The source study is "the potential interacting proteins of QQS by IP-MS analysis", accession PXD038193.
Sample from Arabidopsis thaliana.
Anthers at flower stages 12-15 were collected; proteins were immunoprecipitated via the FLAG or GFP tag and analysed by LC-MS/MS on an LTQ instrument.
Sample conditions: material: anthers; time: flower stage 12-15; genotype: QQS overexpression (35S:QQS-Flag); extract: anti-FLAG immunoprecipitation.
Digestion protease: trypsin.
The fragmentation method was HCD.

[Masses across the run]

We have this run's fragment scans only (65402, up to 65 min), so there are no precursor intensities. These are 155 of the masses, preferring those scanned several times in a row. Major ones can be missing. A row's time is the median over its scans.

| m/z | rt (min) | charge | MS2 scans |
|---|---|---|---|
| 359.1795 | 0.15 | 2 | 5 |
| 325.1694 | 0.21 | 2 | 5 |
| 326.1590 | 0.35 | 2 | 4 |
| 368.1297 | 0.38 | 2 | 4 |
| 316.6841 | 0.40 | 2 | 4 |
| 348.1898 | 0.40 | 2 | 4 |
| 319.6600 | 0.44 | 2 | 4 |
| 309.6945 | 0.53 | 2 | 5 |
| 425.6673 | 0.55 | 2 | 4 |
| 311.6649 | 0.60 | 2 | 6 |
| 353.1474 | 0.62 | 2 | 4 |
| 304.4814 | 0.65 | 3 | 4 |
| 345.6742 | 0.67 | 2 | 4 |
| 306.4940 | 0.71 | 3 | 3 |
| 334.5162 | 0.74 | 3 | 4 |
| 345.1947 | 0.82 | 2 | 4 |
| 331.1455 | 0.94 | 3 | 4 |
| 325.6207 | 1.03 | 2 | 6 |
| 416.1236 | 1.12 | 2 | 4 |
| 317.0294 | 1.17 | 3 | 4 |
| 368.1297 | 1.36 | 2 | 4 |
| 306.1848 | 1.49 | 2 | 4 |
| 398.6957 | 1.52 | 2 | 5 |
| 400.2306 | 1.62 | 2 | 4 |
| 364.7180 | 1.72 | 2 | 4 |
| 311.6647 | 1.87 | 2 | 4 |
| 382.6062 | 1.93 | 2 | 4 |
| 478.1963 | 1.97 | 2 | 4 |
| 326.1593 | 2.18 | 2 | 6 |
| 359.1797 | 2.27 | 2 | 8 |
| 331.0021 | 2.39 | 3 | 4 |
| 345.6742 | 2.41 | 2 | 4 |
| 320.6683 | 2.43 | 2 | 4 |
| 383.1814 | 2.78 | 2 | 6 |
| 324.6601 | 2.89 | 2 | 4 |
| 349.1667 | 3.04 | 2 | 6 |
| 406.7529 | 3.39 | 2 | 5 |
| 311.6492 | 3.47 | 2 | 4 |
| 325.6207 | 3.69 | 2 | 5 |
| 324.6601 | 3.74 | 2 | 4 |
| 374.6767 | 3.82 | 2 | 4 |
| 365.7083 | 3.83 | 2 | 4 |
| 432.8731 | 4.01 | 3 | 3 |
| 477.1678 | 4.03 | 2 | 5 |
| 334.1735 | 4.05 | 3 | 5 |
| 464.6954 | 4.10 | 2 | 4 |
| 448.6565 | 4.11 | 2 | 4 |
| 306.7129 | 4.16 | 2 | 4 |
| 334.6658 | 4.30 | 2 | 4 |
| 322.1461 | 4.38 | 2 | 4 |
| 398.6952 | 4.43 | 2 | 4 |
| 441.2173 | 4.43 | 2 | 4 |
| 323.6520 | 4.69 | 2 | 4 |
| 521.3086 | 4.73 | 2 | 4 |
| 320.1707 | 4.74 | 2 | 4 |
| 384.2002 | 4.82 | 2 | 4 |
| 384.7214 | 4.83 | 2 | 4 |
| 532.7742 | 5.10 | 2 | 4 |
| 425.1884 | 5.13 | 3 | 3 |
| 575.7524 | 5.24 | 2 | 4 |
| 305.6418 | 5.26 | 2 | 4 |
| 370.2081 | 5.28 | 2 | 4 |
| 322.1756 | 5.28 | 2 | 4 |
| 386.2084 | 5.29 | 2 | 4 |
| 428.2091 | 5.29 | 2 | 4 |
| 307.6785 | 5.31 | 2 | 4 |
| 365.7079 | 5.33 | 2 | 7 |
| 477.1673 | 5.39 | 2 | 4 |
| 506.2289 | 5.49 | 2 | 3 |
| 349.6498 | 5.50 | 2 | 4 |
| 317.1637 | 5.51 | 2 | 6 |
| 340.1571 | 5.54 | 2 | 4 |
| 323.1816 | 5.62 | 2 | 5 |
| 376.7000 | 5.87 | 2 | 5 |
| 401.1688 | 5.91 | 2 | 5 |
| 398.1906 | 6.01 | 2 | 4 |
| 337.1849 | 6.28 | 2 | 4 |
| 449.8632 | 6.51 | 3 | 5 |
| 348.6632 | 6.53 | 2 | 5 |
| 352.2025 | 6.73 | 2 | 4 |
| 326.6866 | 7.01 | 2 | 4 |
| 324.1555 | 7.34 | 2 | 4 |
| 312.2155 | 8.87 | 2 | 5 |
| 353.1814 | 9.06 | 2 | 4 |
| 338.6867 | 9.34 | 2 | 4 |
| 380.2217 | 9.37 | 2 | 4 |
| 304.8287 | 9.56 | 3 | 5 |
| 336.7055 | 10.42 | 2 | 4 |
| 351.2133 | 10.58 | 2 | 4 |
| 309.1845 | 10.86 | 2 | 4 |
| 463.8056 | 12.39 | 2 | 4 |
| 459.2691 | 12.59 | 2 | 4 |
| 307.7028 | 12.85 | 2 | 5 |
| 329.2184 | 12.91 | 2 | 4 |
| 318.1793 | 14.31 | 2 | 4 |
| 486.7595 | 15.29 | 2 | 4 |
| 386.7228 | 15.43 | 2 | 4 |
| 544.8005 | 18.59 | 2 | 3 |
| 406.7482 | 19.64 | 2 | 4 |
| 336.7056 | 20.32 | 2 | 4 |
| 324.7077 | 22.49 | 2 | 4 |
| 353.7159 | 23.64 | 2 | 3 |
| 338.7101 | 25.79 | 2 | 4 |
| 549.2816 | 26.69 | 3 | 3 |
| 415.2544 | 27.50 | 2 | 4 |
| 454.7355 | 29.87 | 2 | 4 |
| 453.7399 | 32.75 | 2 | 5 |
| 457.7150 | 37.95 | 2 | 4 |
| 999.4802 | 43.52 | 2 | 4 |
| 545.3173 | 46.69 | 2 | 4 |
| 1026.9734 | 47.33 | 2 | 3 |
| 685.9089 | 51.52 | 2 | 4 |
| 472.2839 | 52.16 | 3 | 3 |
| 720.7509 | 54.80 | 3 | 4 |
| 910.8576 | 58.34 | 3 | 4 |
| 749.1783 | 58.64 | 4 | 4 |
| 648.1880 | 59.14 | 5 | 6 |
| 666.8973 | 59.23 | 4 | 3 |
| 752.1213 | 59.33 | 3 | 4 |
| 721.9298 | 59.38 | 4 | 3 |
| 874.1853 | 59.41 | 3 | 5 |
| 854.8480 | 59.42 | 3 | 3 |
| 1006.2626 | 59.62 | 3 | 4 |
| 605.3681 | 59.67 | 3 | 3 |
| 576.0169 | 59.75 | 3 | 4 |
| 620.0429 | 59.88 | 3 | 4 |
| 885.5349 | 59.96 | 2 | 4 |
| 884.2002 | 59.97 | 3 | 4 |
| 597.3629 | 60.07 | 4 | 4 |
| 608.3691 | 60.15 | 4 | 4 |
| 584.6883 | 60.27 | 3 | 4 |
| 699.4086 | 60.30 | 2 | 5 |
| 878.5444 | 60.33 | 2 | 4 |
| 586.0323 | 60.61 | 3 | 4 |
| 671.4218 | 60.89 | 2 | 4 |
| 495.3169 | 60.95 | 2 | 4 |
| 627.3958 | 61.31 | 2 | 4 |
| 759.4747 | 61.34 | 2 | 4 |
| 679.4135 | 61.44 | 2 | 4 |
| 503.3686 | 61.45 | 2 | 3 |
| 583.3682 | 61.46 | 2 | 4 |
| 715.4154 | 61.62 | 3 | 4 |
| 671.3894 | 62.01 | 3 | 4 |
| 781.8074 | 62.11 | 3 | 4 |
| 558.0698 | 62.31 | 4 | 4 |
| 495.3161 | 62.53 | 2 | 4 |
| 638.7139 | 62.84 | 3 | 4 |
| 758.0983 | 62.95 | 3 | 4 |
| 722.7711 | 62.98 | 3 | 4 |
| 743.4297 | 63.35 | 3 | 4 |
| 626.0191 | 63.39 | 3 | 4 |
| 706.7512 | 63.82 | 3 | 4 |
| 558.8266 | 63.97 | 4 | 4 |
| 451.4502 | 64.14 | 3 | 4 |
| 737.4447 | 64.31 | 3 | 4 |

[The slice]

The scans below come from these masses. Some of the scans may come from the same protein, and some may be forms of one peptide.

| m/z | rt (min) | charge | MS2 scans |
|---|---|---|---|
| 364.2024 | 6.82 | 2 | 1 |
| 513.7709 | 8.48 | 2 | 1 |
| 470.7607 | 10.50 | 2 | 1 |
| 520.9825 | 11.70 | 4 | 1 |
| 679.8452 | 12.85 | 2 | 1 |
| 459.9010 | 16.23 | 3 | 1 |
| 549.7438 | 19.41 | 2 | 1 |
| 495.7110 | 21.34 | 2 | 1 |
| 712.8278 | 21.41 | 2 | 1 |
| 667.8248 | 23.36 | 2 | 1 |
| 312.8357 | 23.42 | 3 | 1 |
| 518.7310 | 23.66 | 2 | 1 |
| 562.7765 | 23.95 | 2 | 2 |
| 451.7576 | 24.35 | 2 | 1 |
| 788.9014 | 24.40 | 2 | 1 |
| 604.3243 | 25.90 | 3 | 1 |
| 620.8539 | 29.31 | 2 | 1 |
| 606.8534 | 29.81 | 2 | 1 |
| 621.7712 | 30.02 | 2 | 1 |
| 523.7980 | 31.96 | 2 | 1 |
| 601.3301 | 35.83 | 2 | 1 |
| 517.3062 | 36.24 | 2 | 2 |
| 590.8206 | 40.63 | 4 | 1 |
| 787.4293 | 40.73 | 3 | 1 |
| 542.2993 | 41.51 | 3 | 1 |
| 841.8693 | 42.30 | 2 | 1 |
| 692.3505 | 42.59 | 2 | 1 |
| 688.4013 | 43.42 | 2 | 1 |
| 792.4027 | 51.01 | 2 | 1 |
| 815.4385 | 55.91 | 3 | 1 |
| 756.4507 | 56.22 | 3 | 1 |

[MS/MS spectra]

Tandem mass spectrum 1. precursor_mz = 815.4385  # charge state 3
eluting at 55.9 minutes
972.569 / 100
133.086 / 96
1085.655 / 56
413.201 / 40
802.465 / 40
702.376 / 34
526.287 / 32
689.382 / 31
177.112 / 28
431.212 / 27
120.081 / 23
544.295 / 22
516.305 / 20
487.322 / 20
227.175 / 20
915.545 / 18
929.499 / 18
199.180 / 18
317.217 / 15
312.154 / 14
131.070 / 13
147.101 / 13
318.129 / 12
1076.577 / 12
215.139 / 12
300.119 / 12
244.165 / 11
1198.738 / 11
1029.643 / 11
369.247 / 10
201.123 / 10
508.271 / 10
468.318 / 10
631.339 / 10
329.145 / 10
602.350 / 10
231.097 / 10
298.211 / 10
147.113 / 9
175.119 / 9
Interpretation: LLAAVSQSTPVTEAFNLADDILR
P(correct): 90%
From: Cell division protein FtsZ homolog 2-2, chloroplastic (FTSZ2-2, Q9LXJ0)
Fragment matches:
imm. F	120.081
y1	175.119
a2	199.180
b2	227.175
b3	298.211
b4	369.247
b5	468.318
y4	516.305
y5	631.339
y6	702.376
y8	929.499
y9	1076.577

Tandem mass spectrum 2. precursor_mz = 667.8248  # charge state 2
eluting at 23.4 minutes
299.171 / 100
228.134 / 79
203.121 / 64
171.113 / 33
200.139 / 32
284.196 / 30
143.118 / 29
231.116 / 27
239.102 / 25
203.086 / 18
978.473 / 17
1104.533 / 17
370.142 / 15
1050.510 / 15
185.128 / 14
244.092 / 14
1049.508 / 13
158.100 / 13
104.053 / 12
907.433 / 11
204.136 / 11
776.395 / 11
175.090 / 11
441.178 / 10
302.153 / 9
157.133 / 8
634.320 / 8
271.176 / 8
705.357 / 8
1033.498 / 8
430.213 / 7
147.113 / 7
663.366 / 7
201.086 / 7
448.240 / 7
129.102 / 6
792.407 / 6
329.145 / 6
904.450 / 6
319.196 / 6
Interpretation: MVAEQAAWETAK
P(correct): 99%
From: Cinnamoyl-CoA reductase 1 (CCR1, Q9S9N9)
Fragment matches:
imm. M	104.053
y1-H2O	129.102
y1	147.113
y2-H2O	200.139
a2	203.121
b2	231.116
b3	302.153
y3	319.196
int AEQ	329.145
y4	448.240
y5	634.320
y6	705.357
y7	776.395
y8	904.450
y9	1033.498
y10	1104.533
Further peaks fit a co-eluting peptide: GILAADESTGTIGK (2+, m/z 666.85): b2 171.113, y2 204.136, b3 284.196, y7 663.366, y8 792.407, y9 907.433, y10 978.473, y11 1049.508

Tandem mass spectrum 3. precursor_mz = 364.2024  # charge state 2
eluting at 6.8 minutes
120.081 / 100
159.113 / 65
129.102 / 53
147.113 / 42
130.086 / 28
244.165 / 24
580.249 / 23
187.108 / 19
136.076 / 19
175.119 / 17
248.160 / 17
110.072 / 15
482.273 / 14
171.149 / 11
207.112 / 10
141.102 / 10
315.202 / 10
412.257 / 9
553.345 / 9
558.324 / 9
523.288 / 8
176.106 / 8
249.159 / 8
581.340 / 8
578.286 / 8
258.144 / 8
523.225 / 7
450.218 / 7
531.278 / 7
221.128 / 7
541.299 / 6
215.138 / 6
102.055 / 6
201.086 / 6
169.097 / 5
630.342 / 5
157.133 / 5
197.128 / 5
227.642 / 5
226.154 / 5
Interpretation: SVEPAPK
P(correct): 99%
From: Aspartate aminotransferase, mitochondrial (ASP1, P46643)
Fragment matches:
imm. E	102.055
y1-H2O	129.102
y1-NH3	130.086
y1	147.113
a2	159.113
b2-H2O	169.097
b2	187.108
y2-H2O	226.154
y2	244.165
y3	315.202
y4	412.257
y5-H2O	523.288
y5	541.299

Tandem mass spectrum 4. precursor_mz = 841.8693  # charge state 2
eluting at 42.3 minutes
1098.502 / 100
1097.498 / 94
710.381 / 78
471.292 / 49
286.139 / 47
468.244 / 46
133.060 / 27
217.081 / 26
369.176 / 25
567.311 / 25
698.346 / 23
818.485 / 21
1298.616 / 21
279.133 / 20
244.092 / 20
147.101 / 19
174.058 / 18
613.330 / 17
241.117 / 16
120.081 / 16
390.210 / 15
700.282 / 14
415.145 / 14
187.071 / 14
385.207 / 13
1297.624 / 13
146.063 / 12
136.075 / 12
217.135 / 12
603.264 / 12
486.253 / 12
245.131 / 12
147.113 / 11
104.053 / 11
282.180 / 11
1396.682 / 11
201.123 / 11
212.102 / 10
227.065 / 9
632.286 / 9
Interpretation: GC(+57.02)TMLHPGYGFLSEN
P(correct): 50%
From: Biotin carboxylase, chloroplastic (CAC2, O04983), if the peptide is right
Fragment matches:
imm. M	104.053
imm. F	120.081
y1	133.060
imm. Y	136.075
y2-H2O	244.092
b6	700.282

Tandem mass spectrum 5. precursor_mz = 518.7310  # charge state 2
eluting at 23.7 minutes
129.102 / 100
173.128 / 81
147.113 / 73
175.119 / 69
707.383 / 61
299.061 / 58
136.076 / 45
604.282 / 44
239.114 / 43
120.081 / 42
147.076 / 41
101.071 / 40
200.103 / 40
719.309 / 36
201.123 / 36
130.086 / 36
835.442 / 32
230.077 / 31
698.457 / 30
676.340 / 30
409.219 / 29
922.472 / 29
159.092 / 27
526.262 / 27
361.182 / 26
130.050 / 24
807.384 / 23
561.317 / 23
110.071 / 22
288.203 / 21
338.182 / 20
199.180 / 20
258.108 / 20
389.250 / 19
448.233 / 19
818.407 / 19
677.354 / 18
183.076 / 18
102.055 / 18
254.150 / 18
Interpretation: NDMDLIC(+57.02)R
P(correct): 90%
From: Serine/threonine-protein phosphatase PP1 isozyme 2 (TOPP2, P48482)
Fragment matches:
y1	175.119
b2	230.077
y3	448.233
y4	561.317
y5	676.340
y6	807.384

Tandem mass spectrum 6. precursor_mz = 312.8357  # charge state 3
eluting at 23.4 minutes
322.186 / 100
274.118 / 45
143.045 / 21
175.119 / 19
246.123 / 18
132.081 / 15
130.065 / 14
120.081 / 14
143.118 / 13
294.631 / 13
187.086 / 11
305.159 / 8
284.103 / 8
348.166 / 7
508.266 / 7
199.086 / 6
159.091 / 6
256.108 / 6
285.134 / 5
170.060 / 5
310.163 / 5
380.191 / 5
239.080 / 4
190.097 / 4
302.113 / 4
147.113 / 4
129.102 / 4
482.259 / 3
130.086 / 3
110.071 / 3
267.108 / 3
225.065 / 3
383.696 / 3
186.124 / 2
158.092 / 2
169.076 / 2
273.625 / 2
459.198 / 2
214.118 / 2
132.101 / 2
Interpretation: GLFHTSFK
P(correct): 90%
From: Dolichyl-diphosphooligosaccharide--protein glycosyltransferase 48 kDa subunit (OST48, Q944K2)
Fragment matches:
imm. H	110.071
imm. F	120.081
y1-H2O	129.102
y1-NH3	130.086
a2	143.118
y1	147.113
y5²⁺	310.163
y6²⁺	383.696
y4	482.259

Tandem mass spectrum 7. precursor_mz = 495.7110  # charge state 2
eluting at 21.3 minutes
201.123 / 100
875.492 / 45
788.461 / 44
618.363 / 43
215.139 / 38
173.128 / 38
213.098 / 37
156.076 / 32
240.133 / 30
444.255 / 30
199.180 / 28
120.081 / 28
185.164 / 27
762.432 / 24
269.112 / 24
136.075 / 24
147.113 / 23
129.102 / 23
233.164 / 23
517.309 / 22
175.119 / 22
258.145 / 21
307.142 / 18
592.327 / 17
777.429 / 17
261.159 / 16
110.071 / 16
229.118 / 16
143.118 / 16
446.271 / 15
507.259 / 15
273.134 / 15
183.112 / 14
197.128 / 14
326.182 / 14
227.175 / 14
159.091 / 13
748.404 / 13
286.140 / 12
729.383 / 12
Interpretation: NWYC(+57.02)YGK
P(correct): 60%
From: Cinnamoyl-CoA reductase 1 (CCR1, Q9S9N9) (or a close relative), if the peptide is right
Fragment matches:
y1-H2O	129.102
imm. Y	136.075
y1	147.113
imm. W	159.091
a2	273.134

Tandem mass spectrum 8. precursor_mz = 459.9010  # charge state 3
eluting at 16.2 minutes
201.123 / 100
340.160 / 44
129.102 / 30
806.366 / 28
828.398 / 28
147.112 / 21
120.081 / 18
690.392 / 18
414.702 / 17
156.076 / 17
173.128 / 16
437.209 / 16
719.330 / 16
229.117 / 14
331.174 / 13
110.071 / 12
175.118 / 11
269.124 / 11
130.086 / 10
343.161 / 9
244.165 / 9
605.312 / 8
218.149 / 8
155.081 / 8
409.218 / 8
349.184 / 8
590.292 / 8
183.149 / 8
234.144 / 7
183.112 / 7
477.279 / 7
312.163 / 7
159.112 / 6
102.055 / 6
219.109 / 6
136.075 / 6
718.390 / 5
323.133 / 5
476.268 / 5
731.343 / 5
Interpretation: PGNAPLPENHGFK
P(correct): 99%
From: Probable bifunctional methylthioribulose-1-phosphate dehydratase/enolase-phosphatase E1 (At5g53850, Q9FN41)
Fragment matches:
imm. E	102.055
imm. H	110.071
imm. F	120.081
y1-H2O	129.102
y1-NH3	130.086
y1	147.112
b2	155.081
b3	269.124
a4	312.163
b4-NH3	323.133
b4	340.160
a5	409.218
y7²⁺	414.702
b5	437.209
y6	731.343
y7	828.398

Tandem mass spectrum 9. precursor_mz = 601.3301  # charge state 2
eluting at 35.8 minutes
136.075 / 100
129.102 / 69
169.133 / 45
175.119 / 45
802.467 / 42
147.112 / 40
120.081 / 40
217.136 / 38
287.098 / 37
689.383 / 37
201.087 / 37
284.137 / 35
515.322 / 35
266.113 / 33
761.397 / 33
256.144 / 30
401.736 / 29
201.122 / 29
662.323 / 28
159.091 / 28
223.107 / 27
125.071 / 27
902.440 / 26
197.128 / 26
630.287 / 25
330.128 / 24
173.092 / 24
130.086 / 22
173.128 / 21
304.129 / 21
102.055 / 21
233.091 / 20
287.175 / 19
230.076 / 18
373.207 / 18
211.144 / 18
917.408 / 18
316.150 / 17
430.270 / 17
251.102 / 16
Interpretation: IDSIQNVLDGK
P(correct): 45%
From: Protein SPIRRIG (SPI, F4HZB2), if the peptide is right
Fragment matches:
y1-H2O	129.102
y1-NH3	130.086
y1	147.112
a2	201.122
b3	316.150

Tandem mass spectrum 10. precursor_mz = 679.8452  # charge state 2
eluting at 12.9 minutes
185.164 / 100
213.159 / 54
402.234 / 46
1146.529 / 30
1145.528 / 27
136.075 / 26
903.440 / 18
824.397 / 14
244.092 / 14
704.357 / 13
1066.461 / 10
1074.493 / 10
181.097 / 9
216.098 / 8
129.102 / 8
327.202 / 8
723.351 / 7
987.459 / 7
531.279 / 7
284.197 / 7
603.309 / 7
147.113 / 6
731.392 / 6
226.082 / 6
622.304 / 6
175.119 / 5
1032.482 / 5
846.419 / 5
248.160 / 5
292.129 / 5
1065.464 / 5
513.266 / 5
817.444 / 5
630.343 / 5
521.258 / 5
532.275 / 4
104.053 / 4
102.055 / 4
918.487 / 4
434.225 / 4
Interpretation: LVNEGDTVEPGTK
P(correct): 99%
From: Dihydrolipoyllysine-residue succinyltransferase component of 2-oxoglutarate dehydrogenase complex 2, mitochondrial (At4g26910, Q8H107)
Fragment matches:
imm. E	102.055
y1-H2O	129.102
y1	147.113
a2	185.164
b2	213.159
int NE-CO	216.098
int NE-H2O	226.082
int NE	244.092
y2	248.160
b3	327.202
y4	402.234
b5	513.266
y5	531.279
y6	630.343
y7	731.392
y8	846.419
y9	903.440
y10	1032.482
y11	1146.529

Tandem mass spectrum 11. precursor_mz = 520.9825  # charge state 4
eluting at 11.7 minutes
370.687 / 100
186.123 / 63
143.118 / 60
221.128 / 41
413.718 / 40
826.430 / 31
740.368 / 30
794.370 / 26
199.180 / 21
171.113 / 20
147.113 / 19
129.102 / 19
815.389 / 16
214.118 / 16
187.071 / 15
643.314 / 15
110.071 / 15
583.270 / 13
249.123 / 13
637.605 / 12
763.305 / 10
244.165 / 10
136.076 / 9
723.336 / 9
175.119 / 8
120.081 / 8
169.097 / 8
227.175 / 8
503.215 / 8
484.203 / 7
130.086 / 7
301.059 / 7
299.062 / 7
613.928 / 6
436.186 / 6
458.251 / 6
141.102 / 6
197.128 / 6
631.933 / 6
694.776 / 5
Interpretation: AVASNLHFDHQC(+57.02)QHC(+57.02)EK
P(correct): 90%
From: Beta carbonic anhydrase 5, chloroplastic (BCA5, Q94CE3)
Fragment matches:
imm. H	110.071
imm. F	120.081
y1-H2O	129.102
y1-NH3	130.086
a2	143.118
y1	147.113
b2	171.113
y3	436.186
y14³⁺	613.928
y15³⁺	637.605
y10²⁺	694.776
y11²⁺	763.305

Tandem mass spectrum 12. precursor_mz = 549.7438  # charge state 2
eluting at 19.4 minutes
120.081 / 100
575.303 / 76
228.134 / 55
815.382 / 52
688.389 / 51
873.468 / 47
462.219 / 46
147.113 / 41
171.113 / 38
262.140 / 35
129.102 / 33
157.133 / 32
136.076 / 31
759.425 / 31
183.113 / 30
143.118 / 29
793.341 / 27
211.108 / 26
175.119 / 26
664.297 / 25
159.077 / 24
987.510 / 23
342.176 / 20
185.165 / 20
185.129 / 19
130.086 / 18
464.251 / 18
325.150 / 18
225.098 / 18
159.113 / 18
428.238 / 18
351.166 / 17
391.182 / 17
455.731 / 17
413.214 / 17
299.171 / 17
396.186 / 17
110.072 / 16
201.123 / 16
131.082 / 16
Interpretation: TGFEC(+57.02)DELK
P(correct): 99%
From: Probable bifunctional methylthioribulose-1-phosphate dehydratase/enolase-phosphatase E1 (At5g53850, Q9FN41)
Fragment matches:
imm. F	120.081
y1-H2O	129.102
y1-NH3	130.086
a2	131.082
y1	147.113
b2	159.077
y5	664.297
y6	793.341

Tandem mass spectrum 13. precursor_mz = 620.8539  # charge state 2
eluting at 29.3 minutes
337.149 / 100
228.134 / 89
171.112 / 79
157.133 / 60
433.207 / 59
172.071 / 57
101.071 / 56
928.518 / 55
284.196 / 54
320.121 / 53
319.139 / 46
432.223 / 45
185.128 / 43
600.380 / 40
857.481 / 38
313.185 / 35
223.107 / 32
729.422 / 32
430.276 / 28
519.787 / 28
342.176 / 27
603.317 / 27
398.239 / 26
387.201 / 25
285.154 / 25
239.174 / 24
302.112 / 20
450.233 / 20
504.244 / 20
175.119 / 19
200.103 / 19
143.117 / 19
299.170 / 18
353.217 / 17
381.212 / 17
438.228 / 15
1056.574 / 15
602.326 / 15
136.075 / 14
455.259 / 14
Interpretation: ALQAQEGIAALR
P(correct): 99%
From: Cell division protein FtsZ homolog 2-2, chloroplastic (FTSZ2-2, Q9LXJ0)
Fragment matches:
imm. Q	101.071
a2	157.133
y1	175.119
b2	185.128
b3	313.185
y4	430.276
y10-H2O²⁺	519.787
y6	600.380
y7	729.422
y8	857.481
y9	928.518
y10	1056.574

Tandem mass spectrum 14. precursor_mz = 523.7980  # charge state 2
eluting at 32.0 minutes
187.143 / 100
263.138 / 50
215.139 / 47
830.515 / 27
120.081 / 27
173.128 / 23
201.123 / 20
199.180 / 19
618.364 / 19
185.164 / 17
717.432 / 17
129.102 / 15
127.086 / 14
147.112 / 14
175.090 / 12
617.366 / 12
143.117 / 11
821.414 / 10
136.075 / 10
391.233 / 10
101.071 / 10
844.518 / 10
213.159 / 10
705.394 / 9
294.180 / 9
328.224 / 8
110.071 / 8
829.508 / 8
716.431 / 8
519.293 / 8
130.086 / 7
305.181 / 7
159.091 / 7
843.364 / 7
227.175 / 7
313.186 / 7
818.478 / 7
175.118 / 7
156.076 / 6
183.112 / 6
Interpretation: EVLSVQPFK
P(correct): 99%
From: J domain-containing protein (AXX17_At2g04360, A0A178VXT9)
Fragment matches:
imm. Q	101.071
imm. F	120.081
y1-H2O	129.102
y1-NH3	130.086
y1	147.112
a2	201.123
y2	294.180
y3	391.233
y4	519.293
y5	618.364
y6	705.394
y7	818.478
Further peaks fit a co-eluting peptide: TLLVVNVASK (2+, m/z 522.33): b2 215.139, y3 305.181, b3 328.224, y6 617.366, y7 716.431

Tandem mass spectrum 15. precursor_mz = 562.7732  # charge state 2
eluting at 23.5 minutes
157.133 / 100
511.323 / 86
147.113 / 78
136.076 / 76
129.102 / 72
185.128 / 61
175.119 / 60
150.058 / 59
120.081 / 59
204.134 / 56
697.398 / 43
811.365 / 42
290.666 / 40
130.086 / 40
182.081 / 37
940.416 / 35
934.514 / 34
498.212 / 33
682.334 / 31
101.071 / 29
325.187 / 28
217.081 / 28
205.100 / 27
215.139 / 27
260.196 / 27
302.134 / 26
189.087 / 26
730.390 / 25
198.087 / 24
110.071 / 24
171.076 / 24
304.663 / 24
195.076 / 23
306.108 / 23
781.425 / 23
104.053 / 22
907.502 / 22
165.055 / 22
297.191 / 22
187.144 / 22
Interpretation: ALEEAIC(+57.02)YR
P(correct): 99%
From: DNA-directed RNA polymerase subunit beta'' (rpoC2, P56764)
Fragment matches:
imm. Y	136.076
a2	157.133
y1	175.119
b2	185.128
y3	498.212
y5	682.334
y7	940.416

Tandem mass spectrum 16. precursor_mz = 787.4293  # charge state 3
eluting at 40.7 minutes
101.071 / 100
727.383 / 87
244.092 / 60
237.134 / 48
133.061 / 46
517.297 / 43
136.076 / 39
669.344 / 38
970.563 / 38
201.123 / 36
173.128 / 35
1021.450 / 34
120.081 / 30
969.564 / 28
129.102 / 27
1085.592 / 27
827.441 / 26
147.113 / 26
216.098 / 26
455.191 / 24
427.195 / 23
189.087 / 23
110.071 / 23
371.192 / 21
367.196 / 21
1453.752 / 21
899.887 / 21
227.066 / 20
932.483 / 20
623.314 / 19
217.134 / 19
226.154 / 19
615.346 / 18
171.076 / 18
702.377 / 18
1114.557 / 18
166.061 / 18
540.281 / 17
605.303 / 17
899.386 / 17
Interpretation: VHDASIPKPEQLIVMSPSGVQK
P(correct): 90%
From: Probable bifunctional methylthioribulose-1-phosphate dehydratase/enolase-phosphatase E1 (At5g53850, Q9FN41)
Fragment matches:
imm. Q	101.071
imm. H	110.071
y1-H2O	129.102
y1	147.113
b2	237.134
b6-H2O	605.303
y6	615.346
b6	623.314
y7	702.377
y9	932.483

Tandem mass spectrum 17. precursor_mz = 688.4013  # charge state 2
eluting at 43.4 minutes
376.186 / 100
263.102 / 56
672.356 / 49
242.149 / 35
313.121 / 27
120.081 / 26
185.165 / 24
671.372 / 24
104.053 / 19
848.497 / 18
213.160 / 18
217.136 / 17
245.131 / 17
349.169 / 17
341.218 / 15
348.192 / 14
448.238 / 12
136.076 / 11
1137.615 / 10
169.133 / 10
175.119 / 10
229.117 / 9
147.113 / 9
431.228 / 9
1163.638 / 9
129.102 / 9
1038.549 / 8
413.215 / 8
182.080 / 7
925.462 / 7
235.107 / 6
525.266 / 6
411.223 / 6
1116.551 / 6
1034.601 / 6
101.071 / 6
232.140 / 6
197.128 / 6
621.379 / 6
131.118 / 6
Interpretation: IVESVGAVGLIYR
P(correct): 90%
From: Subtilisin-like protease SBT4.13 (SBT4.13, Q9FIG2)
Fragment matches:
imm. Y	136.076
y1	175.119
a2	185.165
b2	213.160
b4-H2O	411.223
y8	848.497
y10	1034.601
y11	1163.638

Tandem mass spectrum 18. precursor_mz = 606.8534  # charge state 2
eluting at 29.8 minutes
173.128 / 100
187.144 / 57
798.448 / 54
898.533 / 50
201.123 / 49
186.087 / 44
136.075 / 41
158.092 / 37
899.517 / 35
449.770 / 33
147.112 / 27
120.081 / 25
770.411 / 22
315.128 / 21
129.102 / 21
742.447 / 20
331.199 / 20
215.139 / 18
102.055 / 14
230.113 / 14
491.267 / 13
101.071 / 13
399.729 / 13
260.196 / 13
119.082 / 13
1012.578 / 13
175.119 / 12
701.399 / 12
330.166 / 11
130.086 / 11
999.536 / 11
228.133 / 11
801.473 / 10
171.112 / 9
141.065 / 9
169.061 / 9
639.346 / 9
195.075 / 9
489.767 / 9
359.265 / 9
Interpretation: SLNPTNNLVLK
P(correct): 99%
From: Dolichyl-diphosphooligosaccharide--protein glycosyltransferase 48 kDa subunit (OST48, Q944K2)
Fragment matches:
y1-H2O	129.102
y1-NH3	130.086
y1	147.112
a2	173.128
b2	201.123
y2	260.196
y3	359.265
y8²⁺	449.770
int PTNNLV	639.346
y8	898.533
y9	1012.578

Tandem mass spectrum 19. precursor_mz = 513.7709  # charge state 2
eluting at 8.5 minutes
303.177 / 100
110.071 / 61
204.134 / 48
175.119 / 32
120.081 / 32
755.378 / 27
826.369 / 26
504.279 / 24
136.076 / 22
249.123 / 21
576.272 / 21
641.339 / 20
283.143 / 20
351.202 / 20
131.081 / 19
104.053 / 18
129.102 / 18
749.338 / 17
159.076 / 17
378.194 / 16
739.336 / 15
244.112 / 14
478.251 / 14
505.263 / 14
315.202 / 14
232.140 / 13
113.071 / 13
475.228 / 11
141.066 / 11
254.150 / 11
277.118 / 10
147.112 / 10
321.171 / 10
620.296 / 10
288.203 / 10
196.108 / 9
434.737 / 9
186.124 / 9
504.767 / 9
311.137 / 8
Interpretation: ASINHSLER
P(correct): 98%
From: Beta carbonic anhydrase 5, chloroplastic (BCA5, Q94CE3)
Fragment matches:
imm. H	110.071
a2	131.081
b2-H2O	141.066
b2	159.076
y1	175.119
b3-H2O	254.150
y5²⁺	321.171
y6²⁺	378.194
y7²⁺	434.737
y8²⁺	478.251
y4	504.279
parent-H2O²⁺	504.767
parent-NH3²⁺	505.263
y5	641.339
y6	755.378

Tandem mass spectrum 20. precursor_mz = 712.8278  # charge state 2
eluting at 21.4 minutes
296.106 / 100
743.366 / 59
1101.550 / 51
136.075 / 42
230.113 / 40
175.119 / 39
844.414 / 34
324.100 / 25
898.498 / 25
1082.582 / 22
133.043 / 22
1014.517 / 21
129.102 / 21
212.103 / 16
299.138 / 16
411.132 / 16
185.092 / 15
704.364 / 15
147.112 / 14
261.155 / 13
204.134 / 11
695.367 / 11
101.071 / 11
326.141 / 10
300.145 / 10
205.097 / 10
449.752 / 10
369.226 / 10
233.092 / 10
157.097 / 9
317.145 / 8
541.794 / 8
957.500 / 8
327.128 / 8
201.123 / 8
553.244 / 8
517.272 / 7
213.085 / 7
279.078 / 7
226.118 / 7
Interpretation: C(+57.02)YSGLTPEQVDR
P(correct): 99%
From: Aspartate aminotransferase, mitochondrial (ASP1, P46643)
Fragment matches:
imm. Q	101.071
a1	133.043
imm. Y	136.075
y1	175.119
a2	296.106
b2	324.100
b3	411.132
y4	517.272
y6	743.366
y7	844.414
y8	957.500
y9	1014.517
y10	1101.550

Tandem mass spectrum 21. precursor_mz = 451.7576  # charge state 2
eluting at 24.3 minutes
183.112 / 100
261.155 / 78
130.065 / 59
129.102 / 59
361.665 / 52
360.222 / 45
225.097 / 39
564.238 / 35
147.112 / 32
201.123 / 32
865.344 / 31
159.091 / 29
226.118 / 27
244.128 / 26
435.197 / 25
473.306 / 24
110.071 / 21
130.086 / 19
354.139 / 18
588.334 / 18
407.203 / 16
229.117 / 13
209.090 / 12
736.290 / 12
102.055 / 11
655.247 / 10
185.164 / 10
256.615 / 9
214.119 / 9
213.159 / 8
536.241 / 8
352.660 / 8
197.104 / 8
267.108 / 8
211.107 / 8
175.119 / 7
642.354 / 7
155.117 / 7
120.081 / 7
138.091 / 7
Interpretation: EVAEIVNK as its M+1 isotope
P(correct): 85%
Fragment matches:
a1	102.055
y1-H2O	129.102
y1-NH3	130.086
y1	147.112
a2	201.123
b2-H2O	211.107
b2	229.117
y2-NH3	244.128
y2	261.155
y3	360.222
y4	473.306

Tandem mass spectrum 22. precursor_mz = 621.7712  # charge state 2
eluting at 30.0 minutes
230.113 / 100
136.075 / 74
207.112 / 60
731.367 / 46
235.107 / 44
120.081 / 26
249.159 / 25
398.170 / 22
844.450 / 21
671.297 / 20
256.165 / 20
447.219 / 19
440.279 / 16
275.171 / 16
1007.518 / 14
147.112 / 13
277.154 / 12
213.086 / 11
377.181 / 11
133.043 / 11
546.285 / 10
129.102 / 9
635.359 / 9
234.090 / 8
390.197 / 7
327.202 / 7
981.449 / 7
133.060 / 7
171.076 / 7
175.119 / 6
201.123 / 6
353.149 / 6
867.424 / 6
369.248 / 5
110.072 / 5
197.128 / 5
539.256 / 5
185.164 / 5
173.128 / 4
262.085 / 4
Interpretation: C(+57.02)TDC(+57.02)APLFMK
P(correct): 90%
From: Probable bifunctional methylthioribulose-1-phosphate dehydratase/enolase-phosphatase E1 (At5g53850, Q9FN41)
Fragment matches:
imm. F	120.081
y1-H2O	129.102
a1	133.043
y1	147.112
a2	234.090
b2	262.085
y5	635.359
y8	981.449

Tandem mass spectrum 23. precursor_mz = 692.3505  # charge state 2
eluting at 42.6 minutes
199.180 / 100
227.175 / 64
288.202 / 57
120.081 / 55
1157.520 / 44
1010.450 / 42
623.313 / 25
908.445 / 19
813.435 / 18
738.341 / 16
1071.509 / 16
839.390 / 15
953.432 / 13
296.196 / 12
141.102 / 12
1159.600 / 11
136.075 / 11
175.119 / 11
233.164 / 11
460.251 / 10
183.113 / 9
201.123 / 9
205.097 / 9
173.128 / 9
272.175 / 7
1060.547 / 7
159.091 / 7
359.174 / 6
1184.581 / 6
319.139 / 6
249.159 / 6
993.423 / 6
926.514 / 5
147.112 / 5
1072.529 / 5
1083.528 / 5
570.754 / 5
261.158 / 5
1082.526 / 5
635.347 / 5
Interpretation: LLFGNTDYGDLR
P(correct): 99%
From: Probable bifunctional methylthioribulose-1-phosphate dehydratase/enolase-phosphatase E1 (At5g53850, Q9FN41)
Fragment matches:
imm. F	120.081
imm. Y	136.075
y1	175.119
a2	199.180
int FG	205.097
b2	227.175
int LF-CO	233.164
int LF	261.158
y2	288.202
int FGN	319.139
y4	460.251
y10-NH3²⁺	570.754
y5	623.313
y6	738.341
y7	839.390
y8	953.432
y9-NH3	993.423
y9	1010.450
y10	1157.520

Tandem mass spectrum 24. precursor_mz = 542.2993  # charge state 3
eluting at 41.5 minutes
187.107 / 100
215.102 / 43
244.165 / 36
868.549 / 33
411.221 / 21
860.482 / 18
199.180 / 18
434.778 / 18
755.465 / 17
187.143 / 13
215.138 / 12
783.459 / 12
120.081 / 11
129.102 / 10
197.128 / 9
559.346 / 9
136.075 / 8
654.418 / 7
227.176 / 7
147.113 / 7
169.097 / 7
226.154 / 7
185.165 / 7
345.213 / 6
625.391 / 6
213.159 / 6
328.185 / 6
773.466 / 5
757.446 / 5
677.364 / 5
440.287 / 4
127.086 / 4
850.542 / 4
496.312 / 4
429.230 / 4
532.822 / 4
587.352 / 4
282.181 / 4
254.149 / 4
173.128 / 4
Interpretation: ASILAQINHFGQTPK
P(correct): 90%
From: Protein SPIRRIG (SPI, F4HZB2) (or a close relative)
Fragment matches:
imm. F	120.081
y1-H2O	129.102
y1	147.113
y2-H2O	226.154
y2	244.165
b3-H2O	254.149
y3-NH3	328.185
y3	345.213
y6	677.364

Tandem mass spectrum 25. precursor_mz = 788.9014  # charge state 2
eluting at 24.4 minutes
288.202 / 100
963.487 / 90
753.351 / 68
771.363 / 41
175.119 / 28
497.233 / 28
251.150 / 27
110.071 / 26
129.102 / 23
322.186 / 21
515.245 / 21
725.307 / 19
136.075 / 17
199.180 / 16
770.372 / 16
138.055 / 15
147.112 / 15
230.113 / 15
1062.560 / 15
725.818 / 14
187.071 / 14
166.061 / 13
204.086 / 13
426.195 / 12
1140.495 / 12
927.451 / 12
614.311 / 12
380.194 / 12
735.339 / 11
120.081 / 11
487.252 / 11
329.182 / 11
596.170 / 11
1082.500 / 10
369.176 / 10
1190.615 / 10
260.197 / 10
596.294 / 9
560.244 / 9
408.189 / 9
Interpretation: EGVTGAVPIPHADEGK
P(correct): 90%
From: Probable bifunctional methylthioribulose-1-phosphate dehydratase/enolase-phosphatase E1 (At5g53850, Q9FN41)
Fragment matches:
imm. H	110.071
y1-H2O	129.102
y1	147.112
b2	187.071
int TGA	230.113
int VTGA	329.182
b4-H2O	369.176
b5-H2O	426.195
a6	487.252
b6-H2O	497.233
b6	515.245
b7	614.311
y7-H2O	735.339
y7	753.351
y9	963.487
y10	1062.560
y12	1190.615

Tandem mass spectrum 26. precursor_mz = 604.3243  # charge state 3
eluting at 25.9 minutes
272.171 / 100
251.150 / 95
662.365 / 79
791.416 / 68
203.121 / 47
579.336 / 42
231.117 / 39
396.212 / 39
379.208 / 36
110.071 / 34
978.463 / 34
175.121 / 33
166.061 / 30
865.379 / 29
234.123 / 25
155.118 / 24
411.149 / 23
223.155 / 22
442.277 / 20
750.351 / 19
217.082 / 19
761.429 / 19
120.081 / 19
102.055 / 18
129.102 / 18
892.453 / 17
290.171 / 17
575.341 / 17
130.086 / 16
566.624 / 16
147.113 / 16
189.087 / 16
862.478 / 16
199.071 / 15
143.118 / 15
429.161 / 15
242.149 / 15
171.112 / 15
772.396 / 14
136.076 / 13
Interpretation: LHQLGLDAATPDHGPIR
P(correct): 90%
From: Probable bifunctional methylthioribulose-1-phosphate dehydratase/enolase-phosphatase E1 (At5g53850, Q9FN41)
Fragment matches:
imm. H	110.071
y1	175.121
a2	223.155
b2	251.150
y5²⁺	290.171
b3	379.208
y7²⁺	396.212
y4	442.277
y16³⁺	566.624
y5	579.336
y15-NH3²⁺	772.396
y7	791.416

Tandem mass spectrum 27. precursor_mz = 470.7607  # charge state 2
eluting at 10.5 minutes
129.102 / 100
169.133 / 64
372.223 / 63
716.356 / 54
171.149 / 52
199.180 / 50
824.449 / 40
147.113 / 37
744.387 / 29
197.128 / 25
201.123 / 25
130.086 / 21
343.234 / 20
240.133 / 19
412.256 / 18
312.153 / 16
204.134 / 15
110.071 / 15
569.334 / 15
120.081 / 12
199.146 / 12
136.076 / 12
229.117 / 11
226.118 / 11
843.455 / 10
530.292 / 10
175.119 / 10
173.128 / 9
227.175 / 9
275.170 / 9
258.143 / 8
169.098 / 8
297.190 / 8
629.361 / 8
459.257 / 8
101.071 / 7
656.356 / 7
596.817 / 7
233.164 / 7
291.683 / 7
Interpretation: PVDVASPAGK
P(correct): 99%
From: Cinnamoyl-CoA reductase 1 (CCR1, Q9S9N9)
Fragment matches:
y1-H2O	129.102
y1-NH3	130.086
y1	147.113
a2	169.133
b2	197.128
y2	204.134
int PAG	226.118
y3-NH3	258.143
y3	275.170
b3	312.153
y4	372.223
y5	459.257
y6	530.292
y7	629.361
y8	744.387
y9	843.455

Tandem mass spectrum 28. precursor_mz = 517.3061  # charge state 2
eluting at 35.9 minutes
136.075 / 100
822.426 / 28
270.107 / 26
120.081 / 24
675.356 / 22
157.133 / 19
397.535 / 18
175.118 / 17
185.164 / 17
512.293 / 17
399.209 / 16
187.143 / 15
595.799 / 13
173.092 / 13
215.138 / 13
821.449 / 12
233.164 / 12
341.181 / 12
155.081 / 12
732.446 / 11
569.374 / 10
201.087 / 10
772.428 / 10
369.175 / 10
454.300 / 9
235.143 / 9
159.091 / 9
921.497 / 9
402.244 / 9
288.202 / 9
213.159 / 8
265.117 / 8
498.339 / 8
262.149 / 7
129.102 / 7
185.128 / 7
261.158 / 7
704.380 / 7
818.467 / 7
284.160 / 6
Interpretation: IVEILGAYR
P(correct): 50%
Next best: LTSKASLASR (5%)
The evidence is split between these peptides.
From: Protein SPIRRIG (SPI, F4HZB2), if the peptide is right
Fragment matches for the first candidate:
imm. Y	136.075
y1	175.118
a2	185.164
b2	213.159
y7	821.449

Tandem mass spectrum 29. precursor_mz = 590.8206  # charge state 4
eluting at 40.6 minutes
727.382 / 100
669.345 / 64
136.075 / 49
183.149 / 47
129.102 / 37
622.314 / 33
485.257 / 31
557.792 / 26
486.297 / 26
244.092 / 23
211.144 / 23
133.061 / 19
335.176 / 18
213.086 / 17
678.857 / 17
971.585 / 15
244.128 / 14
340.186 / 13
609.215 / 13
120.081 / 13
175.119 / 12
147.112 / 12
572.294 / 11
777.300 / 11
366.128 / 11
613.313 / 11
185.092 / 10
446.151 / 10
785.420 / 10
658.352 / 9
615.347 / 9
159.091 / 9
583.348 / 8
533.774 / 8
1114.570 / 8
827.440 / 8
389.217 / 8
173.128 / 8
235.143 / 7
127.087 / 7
Interpretation: VHDASIPKPEQLIVMSPSGVQK
P(correct): 60%
From: Probable bifunctional methylthioribulose-1-phosphate dehydratase/enolase-phosphatase E1 (At5g53850, Q9FN41), if the peptide is right
Fragment matches:
y1-H2O	129.102
y1	147.112
y6	615.347
b12²⁺	658.352
Further peaks fit a co-eluting peptide: DQSDYVSIPIEGPYKPPHYR (4+, m/z 591.04): y1 175.119, b2 244.092, b4 446.151, y4 572.294, b5 609.215, y5 669.345

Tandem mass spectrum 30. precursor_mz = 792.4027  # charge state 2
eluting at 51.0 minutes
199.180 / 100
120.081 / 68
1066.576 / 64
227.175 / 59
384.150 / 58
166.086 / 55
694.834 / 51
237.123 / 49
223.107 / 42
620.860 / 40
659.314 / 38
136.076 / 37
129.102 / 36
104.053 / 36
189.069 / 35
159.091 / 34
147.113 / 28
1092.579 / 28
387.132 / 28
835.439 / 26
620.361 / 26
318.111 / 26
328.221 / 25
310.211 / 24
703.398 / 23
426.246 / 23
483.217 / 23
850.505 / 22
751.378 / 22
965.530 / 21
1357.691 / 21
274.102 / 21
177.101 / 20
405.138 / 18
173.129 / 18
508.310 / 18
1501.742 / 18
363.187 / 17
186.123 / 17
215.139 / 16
Interpretation: MGESITDGTLATFLK
P(correct): 99%
From: Dihydrolipoyllysine-residue succinyltransferase component of 2-oxoglutarate dehydrogenase complex 2, mitochondrial (At4g26910, Q8H107)
Fragment matches:
imm. M	104.053
imm. F	120.081
y1-H2O	129.102
y1	147.113
b2	189.069
int GES	274.102
b3	318.111
b4-H2O	387.132
y4	508.310
y8	850.505
y9	965.530
y10	1066.576

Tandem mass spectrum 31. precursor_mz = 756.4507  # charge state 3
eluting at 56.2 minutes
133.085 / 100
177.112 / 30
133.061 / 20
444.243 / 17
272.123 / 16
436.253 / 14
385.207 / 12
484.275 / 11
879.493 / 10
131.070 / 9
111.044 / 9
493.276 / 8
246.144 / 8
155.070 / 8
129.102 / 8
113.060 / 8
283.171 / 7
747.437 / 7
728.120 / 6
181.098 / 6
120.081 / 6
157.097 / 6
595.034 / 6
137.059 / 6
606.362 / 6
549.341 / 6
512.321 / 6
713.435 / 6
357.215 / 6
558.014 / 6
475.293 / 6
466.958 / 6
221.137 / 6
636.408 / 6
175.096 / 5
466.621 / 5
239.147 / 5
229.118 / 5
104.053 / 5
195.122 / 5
Interpretation: GVDLVVLNPVLVLGPPLQPTIN
P(correct): 90%
From: Cinnamoyl-CoA reductase 1 (CCR1, Q9S9N9)
Fragment matches:
a2	129.102
y1	133.061
b2	157.097
y2-NH3	229.118
y2	246.144
b3	272.123
a4	357.215
b4	385.207
int PPLQ	436.253
y4	444.243
b5	484.275
y8	879.493

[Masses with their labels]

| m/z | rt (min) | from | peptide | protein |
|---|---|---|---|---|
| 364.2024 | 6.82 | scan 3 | SVEPAPK | ASP1 |
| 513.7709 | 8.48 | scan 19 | ASINHSLER | BCA5 |
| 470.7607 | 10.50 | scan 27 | PVDVASPAGK | CCR1 |
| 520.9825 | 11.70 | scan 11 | AVASNLHFDHQC(+57.02)QHC(+57.02)EK | BCA5 |
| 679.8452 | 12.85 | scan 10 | LVNEGDTVEPGTK | At4g26910 |
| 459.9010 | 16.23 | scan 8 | PGNAPLPENHGFK | At5g53850 |
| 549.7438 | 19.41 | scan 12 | TGFEC(+57.02)DELK | At5g53850 |
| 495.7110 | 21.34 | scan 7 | NWYC(+57.02)YGK (uncertain) | CCR1 (or a close relative), if the peptide is right |
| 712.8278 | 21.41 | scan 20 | C(+57.02)YSGLTPEQVDR | ASP1 |
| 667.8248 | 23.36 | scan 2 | MVAEQAAWETAK | CCR1 |
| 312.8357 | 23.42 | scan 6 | GLFHTSFK | OST48 |
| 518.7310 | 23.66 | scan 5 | NDMDLIC(+57.02)R | TOPP2 |
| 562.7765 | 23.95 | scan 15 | ALEEAIC(+57.02)YR | rpoC2 |
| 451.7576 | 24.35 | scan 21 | EVAEIVNK as its M+1 isotope | - |
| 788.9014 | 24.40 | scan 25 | EGVTGAVPIPHADEGK | At5g53850 |
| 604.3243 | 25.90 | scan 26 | LHQLGLDAATPDHGPIR | At5g53850 |
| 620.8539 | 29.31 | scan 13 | ALQAQEGIAALR | FTSZ2-2 |
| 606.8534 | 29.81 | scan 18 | SLNPTNNLVLK | OST48 |
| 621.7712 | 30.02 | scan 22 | C(+57.02)TDC(+57.02)APLFMK | At5g53850 |
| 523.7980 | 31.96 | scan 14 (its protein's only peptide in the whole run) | EVLSVQPFK | J domain-containing protein (A0A178VXT9) (rests on one peptide) |
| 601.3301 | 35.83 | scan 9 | IDSIQNVLDGK (only a guess) | SPI, if the peptide is right |
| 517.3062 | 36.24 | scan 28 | IVEILGAYR (uncertain) | SPI, if the peptide is right |
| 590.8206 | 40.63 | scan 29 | VHDASIPKPEQLIVMSPSGVQK (uncertain) | At5g53850, if the peptide is right |
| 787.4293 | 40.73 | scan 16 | VHDASIPKPEQLIVMSPSGVQK | At5g53850 |
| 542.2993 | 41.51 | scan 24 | ASILAQINHFGQTPK | SPI (or a close relative) |
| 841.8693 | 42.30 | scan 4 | GC(+57.02)TMLHPGYGFLSEN (uncertain) | CAC2, if the peptide is right |
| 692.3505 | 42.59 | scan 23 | LLFGNTDYGDLR | At5g53850 |
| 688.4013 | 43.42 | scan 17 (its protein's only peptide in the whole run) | IVESVGAVGLIYR | SBT4.13 (rests on one peptide) |
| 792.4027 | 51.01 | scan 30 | MGESITDGTLATFLK | At4g26910 |
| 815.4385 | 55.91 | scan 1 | LLAAVSQSTPVTEAFNLADDILR | FTSZ2-2 |
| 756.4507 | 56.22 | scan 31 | GVDLVVLNPVLVLGPPLQPTIN | CCR1 |

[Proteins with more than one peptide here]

- Scans 1 and 13: 2 peptides of Cell division protein FtsZ homolog 2-2, chloroplastic (FTSZ2-2, Q9LXJ0). These scans cover residues 249-260 and 274-296 of its 473 residues.
- Scans 2, 27 and 31: 3 peptides of Cinnamoyl-CoA reductase 1 (CCR1, Q9S9N9). These scans cover residues 2-11, 166-177 and 180-201 of its 344 residues. Scan 7 may belong here too.
- Scans 3 and 20: 2 peptides of Aspartate aminotransferase, mitochondrial (ASP1, P46643). These scans cover residues 35-41 and 380-391 of its 430 residues.
- Scans 6 and 18: 2 peptides of Dolichyl-diphosphooligosaccharide--protein glycosyltransferase 48 kDa subunit (OST48, Q944K2). These scans cover residues 190-200 and 360-367 of its 437 residues.
- Scans 8, 12, 16, 22, 23, 25 and 26: 7 peptides of Probable bifunctional methylthioribulose-1-phosphate dehydratase/enolase-phosphatase E1 (At5g53850, Q9FN41). These scans cover residues 52-73, 106-115, 231-247, 324-339, 373-381, 415-426 and 487-499 of its 507 residues. Scan 29 may belong here too.
- Scans 10 and 30: 2 peptides of Dihydrolipoyllysine-residue succinyltransferase component of 2-oxoglutarate dehydrogenase complex 2, mitochondrial (At4g26910, Q8H107). These scans cover residues 100-114 and 150-162 of its 464 residues.
- Scans 11 and 19: 2 peptides of Beta carbonic anhydrase 5, chloroplastic (BCA5, Q94CE3). These scans cover residues 217-242 of its 301 residues.